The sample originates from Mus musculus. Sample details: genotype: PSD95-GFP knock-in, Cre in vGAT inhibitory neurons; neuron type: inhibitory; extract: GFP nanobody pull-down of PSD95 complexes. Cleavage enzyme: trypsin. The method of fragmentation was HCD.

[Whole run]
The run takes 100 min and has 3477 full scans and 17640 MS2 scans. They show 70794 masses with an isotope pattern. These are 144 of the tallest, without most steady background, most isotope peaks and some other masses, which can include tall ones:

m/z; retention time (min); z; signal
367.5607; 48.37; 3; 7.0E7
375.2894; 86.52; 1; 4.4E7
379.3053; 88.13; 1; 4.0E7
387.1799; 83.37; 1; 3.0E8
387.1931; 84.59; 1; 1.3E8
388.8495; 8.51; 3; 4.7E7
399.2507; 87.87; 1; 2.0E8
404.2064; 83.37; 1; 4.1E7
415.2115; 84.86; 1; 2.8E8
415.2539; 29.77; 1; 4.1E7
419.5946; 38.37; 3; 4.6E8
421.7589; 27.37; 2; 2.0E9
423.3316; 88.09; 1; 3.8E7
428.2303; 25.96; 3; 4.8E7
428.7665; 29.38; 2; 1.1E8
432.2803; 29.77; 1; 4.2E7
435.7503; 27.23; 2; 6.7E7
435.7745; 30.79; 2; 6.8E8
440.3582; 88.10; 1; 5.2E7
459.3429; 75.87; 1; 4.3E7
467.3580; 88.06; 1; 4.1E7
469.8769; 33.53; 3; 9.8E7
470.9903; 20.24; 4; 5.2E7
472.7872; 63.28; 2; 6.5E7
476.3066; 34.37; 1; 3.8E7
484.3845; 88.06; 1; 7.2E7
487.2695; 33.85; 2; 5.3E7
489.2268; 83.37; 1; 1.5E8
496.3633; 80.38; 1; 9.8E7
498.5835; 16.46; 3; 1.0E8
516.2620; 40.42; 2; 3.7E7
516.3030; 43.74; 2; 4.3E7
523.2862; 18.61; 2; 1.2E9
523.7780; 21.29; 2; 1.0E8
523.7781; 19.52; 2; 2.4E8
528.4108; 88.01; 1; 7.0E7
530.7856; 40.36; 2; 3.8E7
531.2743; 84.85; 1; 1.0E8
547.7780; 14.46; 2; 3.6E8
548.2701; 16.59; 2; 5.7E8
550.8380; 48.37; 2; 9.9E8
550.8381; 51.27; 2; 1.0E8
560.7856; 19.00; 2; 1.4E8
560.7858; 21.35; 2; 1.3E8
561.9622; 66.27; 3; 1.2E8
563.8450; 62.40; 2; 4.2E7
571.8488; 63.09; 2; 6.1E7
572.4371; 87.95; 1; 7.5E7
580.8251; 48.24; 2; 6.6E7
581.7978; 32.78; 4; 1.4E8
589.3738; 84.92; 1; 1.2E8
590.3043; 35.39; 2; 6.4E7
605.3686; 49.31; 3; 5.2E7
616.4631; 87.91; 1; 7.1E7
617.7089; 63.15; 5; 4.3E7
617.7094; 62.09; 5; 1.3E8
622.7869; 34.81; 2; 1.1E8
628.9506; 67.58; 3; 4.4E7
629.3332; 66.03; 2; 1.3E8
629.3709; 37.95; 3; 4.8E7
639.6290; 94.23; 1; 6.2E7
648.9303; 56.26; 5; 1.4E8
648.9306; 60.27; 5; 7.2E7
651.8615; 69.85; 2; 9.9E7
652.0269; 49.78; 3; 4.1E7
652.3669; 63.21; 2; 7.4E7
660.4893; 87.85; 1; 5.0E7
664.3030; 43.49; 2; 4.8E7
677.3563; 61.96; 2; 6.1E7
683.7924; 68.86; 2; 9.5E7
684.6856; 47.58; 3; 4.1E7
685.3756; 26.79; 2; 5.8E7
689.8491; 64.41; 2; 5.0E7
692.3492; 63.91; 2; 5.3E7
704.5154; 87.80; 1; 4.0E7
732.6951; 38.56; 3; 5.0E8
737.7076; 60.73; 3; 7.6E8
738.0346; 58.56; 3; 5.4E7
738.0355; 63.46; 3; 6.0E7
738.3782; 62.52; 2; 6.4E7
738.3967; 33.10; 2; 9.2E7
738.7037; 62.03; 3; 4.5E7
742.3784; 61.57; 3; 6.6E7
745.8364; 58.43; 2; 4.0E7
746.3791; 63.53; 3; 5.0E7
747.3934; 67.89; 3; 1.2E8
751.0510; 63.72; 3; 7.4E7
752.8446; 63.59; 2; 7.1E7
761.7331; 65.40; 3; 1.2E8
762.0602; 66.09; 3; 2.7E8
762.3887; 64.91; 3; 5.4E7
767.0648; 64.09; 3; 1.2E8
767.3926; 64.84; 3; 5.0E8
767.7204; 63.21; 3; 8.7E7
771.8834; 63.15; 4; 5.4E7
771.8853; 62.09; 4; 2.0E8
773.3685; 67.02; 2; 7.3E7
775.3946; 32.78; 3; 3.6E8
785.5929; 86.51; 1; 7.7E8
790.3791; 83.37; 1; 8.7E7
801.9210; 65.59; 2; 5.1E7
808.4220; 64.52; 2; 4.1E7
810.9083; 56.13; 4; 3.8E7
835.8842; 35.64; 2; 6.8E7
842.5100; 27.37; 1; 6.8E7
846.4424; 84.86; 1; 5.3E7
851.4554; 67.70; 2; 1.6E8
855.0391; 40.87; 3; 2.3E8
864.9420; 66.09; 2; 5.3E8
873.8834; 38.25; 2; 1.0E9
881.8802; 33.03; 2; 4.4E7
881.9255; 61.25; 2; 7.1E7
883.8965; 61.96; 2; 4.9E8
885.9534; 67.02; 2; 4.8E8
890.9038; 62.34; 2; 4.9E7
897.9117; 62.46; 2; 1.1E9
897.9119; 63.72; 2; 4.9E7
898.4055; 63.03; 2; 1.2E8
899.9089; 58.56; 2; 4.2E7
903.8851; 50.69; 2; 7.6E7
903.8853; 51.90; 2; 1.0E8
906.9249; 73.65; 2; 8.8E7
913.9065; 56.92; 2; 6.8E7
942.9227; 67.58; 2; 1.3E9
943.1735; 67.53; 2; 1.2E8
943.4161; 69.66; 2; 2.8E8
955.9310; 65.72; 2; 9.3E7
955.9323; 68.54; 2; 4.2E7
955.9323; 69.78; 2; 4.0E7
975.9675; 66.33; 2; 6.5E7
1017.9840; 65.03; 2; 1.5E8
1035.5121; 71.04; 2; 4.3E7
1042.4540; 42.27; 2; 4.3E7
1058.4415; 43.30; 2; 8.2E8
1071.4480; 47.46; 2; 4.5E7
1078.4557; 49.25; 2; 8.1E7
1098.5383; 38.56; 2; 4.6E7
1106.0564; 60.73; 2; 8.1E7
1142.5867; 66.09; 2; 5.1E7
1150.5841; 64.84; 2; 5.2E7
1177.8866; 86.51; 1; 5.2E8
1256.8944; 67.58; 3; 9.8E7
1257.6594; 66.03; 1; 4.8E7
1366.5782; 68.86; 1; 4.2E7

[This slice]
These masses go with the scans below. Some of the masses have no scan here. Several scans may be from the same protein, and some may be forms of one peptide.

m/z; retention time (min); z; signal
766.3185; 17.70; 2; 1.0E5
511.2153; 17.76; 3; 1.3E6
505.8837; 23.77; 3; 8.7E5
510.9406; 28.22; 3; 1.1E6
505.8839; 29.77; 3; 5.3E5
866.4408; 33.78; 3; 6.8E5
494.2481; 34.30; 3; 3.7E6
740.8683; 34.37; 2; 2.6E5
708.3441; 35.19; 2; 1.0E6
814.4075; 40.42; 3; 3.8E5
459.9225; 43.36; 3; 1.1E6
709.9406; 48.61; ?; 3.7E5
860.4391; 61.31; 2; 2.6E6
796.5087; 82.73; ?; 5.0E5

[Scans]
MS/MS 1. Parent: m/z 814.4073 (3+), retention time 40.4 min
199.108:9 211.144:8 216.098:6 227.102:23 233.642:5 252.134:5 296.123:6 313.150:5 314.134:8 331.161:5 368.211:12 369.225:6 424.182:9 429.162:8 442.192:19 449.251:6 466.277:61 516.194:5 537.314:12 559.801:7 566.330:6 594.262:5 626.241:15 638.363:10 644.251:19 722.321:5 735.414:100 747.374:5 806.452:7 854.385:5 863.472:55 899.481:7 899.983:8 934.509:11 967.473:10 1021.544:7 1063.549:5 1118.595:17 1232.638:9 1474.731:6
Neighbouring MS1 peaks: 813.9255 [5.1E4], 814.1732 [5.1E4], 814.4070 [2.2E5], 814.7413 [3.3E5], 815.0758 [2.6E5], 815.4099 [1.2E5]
Sequence: SDPESQPLLGGGAGGPSAGAPTAPPPR, very high, 99%
Fragment ions: 369.23 y3, 466.28 y4, 233.64 y4^2, 537.31 y5, 638.36 y6, 735.41 y7, 368.21 y7^2, 806.45 y8, 863.47 y9, 934.51 y10, 1021.54 y11, 1118.60 y12, 559.80 y12^2, 1232.64 y14, 1474.73 y18, 899.48 y21^2, 429.16 b4, 516.19 b5, 644.25 b6, 854.39 b8, 967.47 b9, 449.25 y4-17, 626.24 b6-18, 199.11 int. PT, 211.14 int. PL, 216.10 int. SQ, 227.10 int. PE, 296.12 int. PES-18, 313.15 int. SQP, 314.13 int. PES, 442.19 int. PESQ, 899.98 y21^2 iso1

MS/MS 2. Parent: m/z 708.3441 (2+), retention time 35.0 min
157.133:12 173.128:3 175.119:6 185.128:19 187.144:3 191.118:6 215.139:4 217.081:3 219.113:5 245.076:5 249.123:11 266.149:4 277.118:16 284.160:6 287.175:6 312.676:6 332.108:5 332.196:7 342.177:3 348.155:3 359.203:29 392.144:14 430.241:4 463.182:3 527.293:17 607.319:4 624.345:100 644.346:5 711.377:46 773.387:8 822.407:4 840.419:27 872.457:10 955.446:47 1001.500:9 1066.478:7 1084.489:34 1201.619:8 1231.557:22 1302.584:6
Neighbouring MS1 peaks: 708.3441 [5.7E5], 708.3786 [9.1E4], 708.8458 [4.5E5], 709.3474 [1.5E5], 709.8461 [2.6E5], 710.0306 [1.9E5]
Sequence: LAFEDESPPAPSR, very high, 99%
Fragment ions: 175.12 y1, 359.20 y3, 430.24 y4, 527.29 y5, 624.35 y6, 312.68 y6^2, 711.38 y7, 840.42 y8, 955.45 y9, 1084.49 y10, 1231.56 y11, 1302.58 y12, 185.13 b2, 332.20 b3, 342.18 y3-17, 607.32 y6-17, 822.41 y8-18, 1066.48 y10-18, 157.13 a2, 191.12 int. AF-28, 217.08 int. ES, 219.11 int. AF, 245.08 int. ED, 249.12 int. FE-28, 266.15 int. PPA, 277.12 int. FE, 332.11 int. DES, 348.16 int. AFE, 392.14 int. FED, 463.18 int. AFED

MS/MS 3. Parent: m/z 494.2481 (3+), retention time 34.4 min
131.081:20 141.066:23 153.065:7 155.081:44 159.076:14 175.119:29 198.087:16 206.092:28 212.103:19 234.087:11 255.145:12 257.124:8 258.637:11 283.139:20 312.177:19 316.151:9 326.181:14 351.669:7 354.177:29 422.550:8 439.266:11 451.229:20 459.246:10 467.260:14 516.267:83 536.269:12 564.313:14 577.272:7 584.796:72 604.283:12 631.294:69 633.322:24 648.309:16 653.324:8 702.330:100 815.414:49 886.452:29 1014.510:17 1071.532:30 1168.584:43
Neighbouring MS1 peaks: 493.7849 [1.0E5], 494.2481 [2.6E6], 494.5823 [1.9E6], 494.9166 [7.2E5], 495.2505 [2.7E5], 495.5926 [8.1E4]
Sequence: GTGPPGGAALADGFHR, very high, 99%
Fragment ions: 175.12 y1, 312.18 y2, 459.25 y3, 516.27 y4, 258.64 y4^2, 631.29 y5, 316.15 y5^2, 702.33 y6, 351.67 y6^2, 815.41 y7, 886.45 y8, 1014.51 y10, 1071.53 y11, 536.27 y11^2, 1168.58 y12, 584.80 y12^2, 633.32 y13^2, 422.55 y13^3, 159.08 b2, 653.32 y14-17^2, 141.07 b2-18, 198.09 b3-18, 577.27 b8-18, 648.31 b9-18, 131.08 a2, 155.08 int. GP, 212.10 int. PGG, 257.12 int. GGAA, 283.14 int. PGGA, 354.18 int. PGGAA, 451.23 int. PPGGAA, 467.26 int. PGGAAL

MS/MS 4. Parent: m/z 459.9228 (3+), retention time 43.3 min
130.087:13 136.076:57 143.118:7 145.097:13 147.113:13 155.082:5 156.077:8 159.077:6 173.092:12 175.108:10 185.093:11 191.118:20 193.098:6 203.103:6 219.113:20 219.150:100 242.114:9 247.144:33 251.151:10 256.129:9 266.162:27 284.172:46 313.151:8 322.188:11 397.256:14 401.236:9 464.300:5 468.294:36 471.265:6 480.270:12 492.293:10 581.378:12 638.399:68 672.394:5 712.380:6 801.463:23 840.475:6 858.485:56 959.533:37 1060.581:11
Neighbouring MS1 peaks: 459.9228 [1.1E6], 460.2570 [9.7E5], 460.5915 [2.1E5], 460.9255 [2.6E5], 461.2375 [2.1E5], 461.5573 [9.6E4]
Sequence: VFATTGYGIALHK, very high, 99%
Fragment ions: 147.11 y1, 284.17 y2, 397.26 y3, 468.29 y4, 581.38 y5, 638.40 y6, 801.46 y7, 401.24 y7^2, 858.49 y8, 959.53 y9, 480.27 y9^2, 1060.58 y10, 247.14 b2, 130.09 y1-17, 266.16 y2-18, 471.27 y9-18^2, 219.15 a2, 145.10 int. AT-28, 155.08 int. AT-18, 159.08 int. TG, 173.09 int. AT, 175.11 int. TT-28, 185.09 int. TT-18, 191.12 int. FA-28, 203.10 int. TT, 219.11 int. FA, 251.15 int. LH, 322.19 int. ALH, 136.08 imm(Y)

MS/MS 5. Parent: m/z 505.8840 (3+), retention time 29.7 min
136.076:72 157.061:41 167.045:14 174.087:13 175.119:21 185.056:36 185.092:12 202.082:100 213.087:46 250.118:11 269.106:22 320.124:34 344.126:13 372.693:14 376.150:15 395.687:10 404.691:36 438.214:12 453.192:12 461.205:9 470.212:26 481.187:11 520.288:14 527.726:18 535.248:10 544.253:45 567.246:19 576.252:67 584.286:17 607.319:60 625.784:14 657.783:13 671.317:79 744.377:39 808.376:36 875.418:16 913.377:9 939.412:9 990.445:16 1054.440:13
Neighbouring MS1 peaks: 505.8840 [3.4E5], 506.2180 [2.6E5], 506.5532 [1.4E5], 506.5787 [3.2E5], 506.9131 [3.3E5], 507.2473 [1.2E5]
Sequence: SNYPDMHSYM(+15.99)VR, very high, 99%
Fragment ions: 175.12 y1, 584.29 y4, 671.32 y5, 808.38 y6, 404.69 y6^2, 939.41 y7, 470.21 y7^2, 1054.44 y8, 527.73 y8^2, 576.25 y9^2, 657.78 y10^2, 202.08 b2, 520.29 y4-64, 607.32 y5-64, 744.38 y6-64, 372.69 y6-64^2, 395.69 y6-18^2, 875.42 y7-64, 438.21 y7-64^2, 461.21 y7-18^2, 990.45 y8-64, 544.25 y9-64^2, 567.25 y9-18^2, 625.78 y10-64^2, 185.06 b2-17, 174.09 a2, 185.09 int. PD-28, 213.09 int. PD, 269.11 int. MH, 344.13 int. PDM, 376.15 int. YPD, 481.19 int. PDMH, 136.08 imm(Y)

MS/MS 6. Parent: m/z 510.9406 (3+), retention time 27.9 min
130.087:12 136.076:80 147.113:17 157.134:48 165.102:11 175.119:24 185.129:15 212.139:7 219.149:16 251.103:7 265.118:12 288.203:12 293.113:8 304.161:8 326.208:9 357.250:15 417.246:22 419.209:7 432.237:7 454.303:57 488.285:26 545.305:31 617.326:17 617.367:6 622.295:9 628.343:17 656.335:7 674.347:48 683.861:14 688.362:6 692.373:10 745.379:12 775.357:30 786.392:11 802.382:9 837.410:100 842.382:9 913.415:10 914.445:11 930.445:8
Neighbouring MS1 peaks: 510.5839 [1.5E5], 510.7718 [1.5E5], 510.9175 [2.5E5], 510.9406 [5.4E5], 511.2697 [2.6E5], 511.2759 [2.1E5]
Sequence: FQRPQEQYPPLK, very high, 99%
Fragment ions: 147.11 y1, 357.25 y3, 454.30 y4, 617.37 y5, 628.34 y10^2, 692.37 y11^2, 432.24 b3, 786.39 b6, 914.45 b7, 130.09 y1-17, 136.08 imm(Y)
Likely co-fragmented peptide: IGGHGAEYGAEALER [z=3] - 175.12 y1, 304.16 y2, 417.25 y3, 488.29 y4, 617.33 y5, 622.30 b7, 688.36 y6, 745.38 y7, 842.38 b9, 913.42 b10

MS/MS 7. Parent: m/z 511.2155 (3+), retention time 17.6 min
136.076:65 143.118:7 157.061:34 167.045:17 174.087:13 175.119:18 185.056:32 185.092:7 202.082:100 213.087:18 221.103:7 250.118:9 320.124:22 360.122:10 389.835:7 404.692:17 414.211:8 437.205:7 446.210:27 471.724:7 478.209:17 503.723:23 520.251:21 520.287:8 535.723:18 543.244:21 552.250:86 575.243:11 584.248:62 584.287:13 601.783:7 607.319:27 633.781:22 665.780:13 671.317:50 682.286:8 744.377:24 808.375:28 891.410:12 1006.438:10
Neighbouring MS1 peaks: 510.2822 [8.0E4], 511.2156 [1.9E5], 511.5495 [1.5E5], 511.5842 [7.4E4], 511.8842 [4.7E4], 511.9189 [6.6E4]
Against scan 5, the neutral mass is about 15.99 Da heavier. The peaks in common include that scan's b2, y1, y4, y5, y6 and y6^2. Moved by the same mass, divided by the ion's charge: scan 5's y7^2 to 478.21, y8^2 to 535.72, y9^2 to 584.25, y10^2 to 665.78.
Sequence: SNYPDM(+15.99)HSYM(+15.99)VR, very high, 99%
Fragment ions: 175.12 y1, 584.29 y4, 671.32 y5, 808.38 y6, 404.69 y6^2, 478.21 y7^2, 535.72 y8^2, 584.25 y9^2, 389.84 y9^3, 665.78 y10^2, 202.08 b2, 520.29 y4-64, 607.32 y5-64, 744.38 y6-64, 891.41 y7-64, 446.21 y7-64^2, 1006.44 y8-64, 503.72 y8-64^2, 552.25 y9-64^2, 575.24 y9-18^2, 633.78 y10-64^2, 185.06 b2-17, 174.09 a2, 185.09 int. PD-28, 213.09 int. PD, 360.12 int. PDM(+15.99), 136.08 imm(Y)

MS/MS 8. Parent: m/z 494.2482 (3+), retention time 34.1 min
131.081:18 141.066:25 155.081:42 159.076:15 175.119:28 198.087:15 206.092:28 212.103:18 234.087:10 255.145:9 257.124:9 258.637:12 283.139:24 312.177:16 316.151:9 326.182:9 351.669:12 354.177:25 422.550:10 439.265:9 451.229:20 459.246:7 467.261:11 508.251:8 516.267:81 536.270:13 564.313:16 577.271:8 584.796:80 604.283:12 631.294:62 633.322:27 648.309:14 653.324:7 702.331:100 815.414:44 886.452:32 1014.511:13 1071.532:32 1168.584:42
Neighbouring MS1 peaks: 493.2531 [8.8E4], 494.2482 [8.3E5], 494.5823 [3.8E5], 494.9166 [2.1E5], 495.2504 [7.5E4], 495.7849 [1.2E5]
The same precursor as scan 3 and at about the same time. Recurring here: that scan's y8, y10, y11, y11^2, y12, y12^2, y13^2 and y13^3.
Sequence: GTGPPGGAALADGFHR, very high, 99%
Fragment ions: 175.12 y1, 312.18 y2, 459.25 y3, 516.27 y4, 258.64 y4^2, 631.29 y5, 316.15 y5^2, 702.33 y6, 351.67 y6^2, 815.41 y7, 886.45 y8, 1014.51 y10, 1071.53 y11, 536.27 y11^2, 1168.58 y12, 584.80 y12^2, 633.32 y13^2, 422.55 y13^3, 159.08 b2, 653.32 y14-17^2, 141.07 b2-18, 198.09 b3-18, 577.27 b8-18, 648.31 b9-18, 131.08 a2, 155.08 int. GP, 212.10 int. PGG, 257.12 int. GGAA, 283.14 int. PGGA, 354.18 int. PGGAA, 451.23 int. PPGGAA, 467.26 int. PGGAAL

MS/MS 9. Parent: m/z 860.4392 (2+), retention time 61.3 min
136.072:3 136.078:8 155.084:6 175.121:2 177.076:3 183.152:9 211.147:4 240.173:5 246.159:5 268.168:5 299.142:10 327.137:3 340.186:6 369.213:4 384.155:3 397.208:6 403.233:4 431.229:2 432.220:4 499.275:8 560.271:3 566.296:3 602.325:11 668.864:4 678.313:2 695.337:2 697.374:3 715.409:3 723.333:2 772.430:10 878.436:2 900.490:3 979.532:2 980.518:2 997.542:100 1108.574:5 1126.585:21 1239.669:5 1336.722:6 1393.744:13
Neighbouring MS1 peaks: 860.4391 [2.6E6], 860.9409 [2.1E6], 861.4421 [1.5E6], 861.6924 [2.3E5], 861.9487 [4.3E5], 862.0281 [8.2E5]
Sequence: YYGPIEPQGLGLGEAR, very high, 99%
Fragment ions: 175.12 y1, 246.16 y2, 432.22 y4, 602.33 y6, 715.41 y7, 772.43 y8, 900.49 y9, 997.54 y10, 499.28 y10^2, 1126.59 y11, 1239.67 y12, 1336.72 y13, 668.86 y13^2, 1393.74 y14, 697.37 y14^2, 327.14 b2, 384.16 b3, 723.33 b6, 979.53 y10-18, 980.52 y10-17, 1108.57 y11-18, 299.14 a2, 695.34 a6, 340.19 int. PIE, 397.21 int. GPIE, 431.23 int. YGPI, 136.08 imm(Y)

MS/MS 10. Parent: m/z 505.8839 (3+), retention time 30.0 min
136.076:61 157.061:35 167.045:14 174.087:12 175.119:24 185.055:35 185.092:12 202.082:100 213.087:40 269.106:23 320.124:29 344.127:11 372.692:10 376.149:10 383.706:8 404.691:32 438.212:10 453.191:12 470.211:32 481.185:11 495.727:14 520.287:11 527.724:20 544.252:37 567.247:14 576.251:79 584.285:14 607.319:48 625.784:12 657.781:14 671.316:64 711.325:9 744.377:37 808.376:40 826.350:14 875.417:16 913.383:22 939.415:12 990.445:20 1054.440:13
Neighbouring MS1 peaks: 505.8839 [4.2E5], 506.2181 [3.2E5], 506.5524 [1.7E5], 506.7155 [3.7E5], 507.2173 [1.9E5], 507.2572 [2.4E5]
The same precursor as scan 5 and at about the same time. Shared peaks include scan 5's y6, y6^2, y7, y7^2, y8, y8^2, y9^2 and y10^2.
Sequence: SNYPDMHSYM(+15.99)VR, very high, 99%
Fragment ions: 175.12 y1, 584.29 y4, 671.32 y5, 808.38 y6, 404.69 y6^2, 939.42 y7, 470.21 y7^2, 1054.44 y8, 527.72 y8^2, 576.25 y9^2, 657.78 y10^2, 202.08 b2, 520.29 y4-64, 607.32 y5-64, 744.38 y6-64, 372.69 y6-64^2, 875.42 y7-64, 438.21 y7-64^2, 990.45 y8-64, 495.73 y8-64^2, 544.25 y9-64^2, 567.25 y9-18^2, 625.78 y10-64^2, 185.06 b2-17, 174.09 a2, 185.09 int. PD-28, 213.09 int. PD, 269.11 int. MH, 344.13 int. PDM, 376.15 int. YPD, 481.19 int. PDMH, 136.08 imm(Y)

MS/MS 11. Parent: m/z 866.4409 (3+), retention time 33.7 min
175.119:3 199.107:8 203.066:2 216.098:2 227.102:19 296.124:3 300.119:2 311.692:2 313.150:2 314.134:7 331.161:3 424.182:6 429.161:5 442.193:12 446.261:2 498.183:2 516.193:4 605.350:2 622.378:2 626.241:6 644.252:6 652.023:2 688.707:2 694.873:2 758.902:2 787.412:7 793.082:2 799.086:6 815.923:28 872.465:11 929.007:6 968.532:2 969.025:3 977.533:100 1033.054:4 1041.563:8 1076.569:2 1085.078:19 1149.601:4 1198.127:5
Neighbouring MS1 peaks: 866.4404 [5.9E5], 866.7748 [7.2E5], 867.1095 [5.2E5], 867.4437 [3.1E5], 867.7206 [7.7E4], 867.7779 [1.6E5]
Compared with scan 1, the neutral mass is about 156.10 Da heavier. Shared peaks include scan 1's b4, b5 and b6. Moved by the same mass, divided by the ion's charge: that scan's y4 to 622.38 (y5 here), y4^2 to 311.69 (y5^2 here), y7^2 to 446.26 (y8^2 here), y21^2 to 977.53 (y22^2 here).
Sequence: SDPESQPLLGGGAGGPSAGAPTAPPPRR, very high, 99%
Fragment ions: 175.12 y1, 622.38 y5, 311.69 y5^2, 446.26 y8^2, 694.87 y15^2, 758.90 y17^2, 787.41 y18^2, 815.92 y19^2, 872.47 y20^2, 929.01 y21^2, 977.53 y22^2, 1041.56 y23^2, 1085.08 y24^2, 1149.60 y25^2, 1198.13 y26^2, 799.09 y26^3, 203.07 b2, 300.12 b3, 429.16 b4, 516.19 b5, 644.25 b6, 605.35 y5-17, 968.53 y22-18^2, 969.03 y22-17^2, 1033.05 y23-17^2, 1076.57 y24-17^2, 498.18 b5-18, 626.24 b6-18, 199.11 int. PT, 216.10 int. SQ, 227.10 int. PE, 296.12 int. PES-18, 313.15 int. SQP, 314.13 int. PES, 442.19 int. PESQ

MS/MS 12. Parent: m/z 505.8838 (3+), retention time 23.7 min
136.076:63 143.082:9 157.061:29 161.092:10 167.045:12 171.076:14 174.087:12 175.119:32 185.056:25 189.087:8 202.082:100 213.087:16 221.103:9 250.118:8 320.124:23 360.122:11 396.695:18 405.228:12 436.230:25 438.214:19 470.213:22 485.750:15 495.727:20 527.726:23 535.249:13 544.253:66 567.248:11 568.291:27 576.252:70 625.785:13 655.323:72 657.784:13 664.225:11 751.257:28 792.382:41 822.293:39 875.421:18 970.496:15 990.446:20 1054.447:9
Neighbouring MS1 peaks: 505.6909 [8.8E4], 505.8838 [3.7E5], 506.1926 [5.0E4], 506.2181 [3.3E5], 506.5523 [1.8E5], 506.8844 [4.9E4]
The same precursor as scan 10, but 6 min earlier. A modification may sit on another residue here, which would move the fragments between the two sites. The peaks in common include that scan's b2, y1, y7^2, y8, y8^2, y9^2 and y10^2.
Sequence: SNYPDM(+15.99)HSYMVR, very high, 99%
Fragment ions: 175.12 y1, 405.23 y3, 568.29 y4, 655.32 y5, 792.38 y6, 396.70 y6^2, 470.21 y7^2, 1054.45 y8, 527.73 y8^2, 576.25 y9^2, 657.78 y10^2, 202.08 b2, 875.42 y7-64, 438.21 y7-64^2, 990.45 y8-64, 495.73 y8-64^2, 544.25 y9-64^2, 567.25 y9-18^2, 625.79 y10-64^2, 185.06 b2-17, 174.09 a2, 213.09 int. PD, 360.12 int. PDM(+15.99), 136.08 imm(Y)

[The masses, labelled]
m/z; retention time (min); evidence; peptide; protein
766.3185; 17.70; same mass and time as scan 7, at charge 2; SNYPDM(+15.99)HSYM(+15.99)VR; Grin2d
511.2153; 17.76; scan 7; SNYPDM(+15.99)HSYM(+15.99)VR; Grin2d
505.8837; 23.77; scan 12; SNYPDM(+15.99)HSYMVR; Grin2d
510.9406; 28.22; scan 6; FQRPQEQYPPLK; Grin2d
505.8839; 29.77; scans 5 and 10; SNYPDMHSYM(+15.99)VR; Grin2d
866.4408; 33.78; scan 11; SDPESQPLLGGGAGGPSAGAPTAPPPRR; Grin2d
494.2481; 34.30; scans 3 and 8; GTGPPGGAALADGFHR; Grin2d
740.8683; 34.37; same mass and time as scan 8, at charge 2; GTGPPGGAALADGFHR; Grin2d
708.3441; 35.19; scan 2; LAFEDESPPAPSR; Grin2d
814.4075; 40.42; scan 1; SDPESQPLLGGGAGGPSAGAPTAPPPR; Grin2d
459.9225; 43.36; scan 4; VFATTGYGIALHK; Grin2d
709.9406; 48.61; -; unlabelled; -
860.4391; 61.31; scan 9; YYGPIEPQGLGLGEAR; Grin2d
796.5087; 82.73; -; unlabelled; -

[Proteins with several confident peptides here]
- Scans 1, 2, 3, 4, 5, 6, 7, 8, 9, 10, 11 and 12: 8 peptides of Glutamate receptor ionotropic, NMDA 2D (Grin2d, Q03391). These scans cover residues 695-706, 721-732, 780-792, 945-976, 1043-1055 and 1059-1086 of its 1323 residues.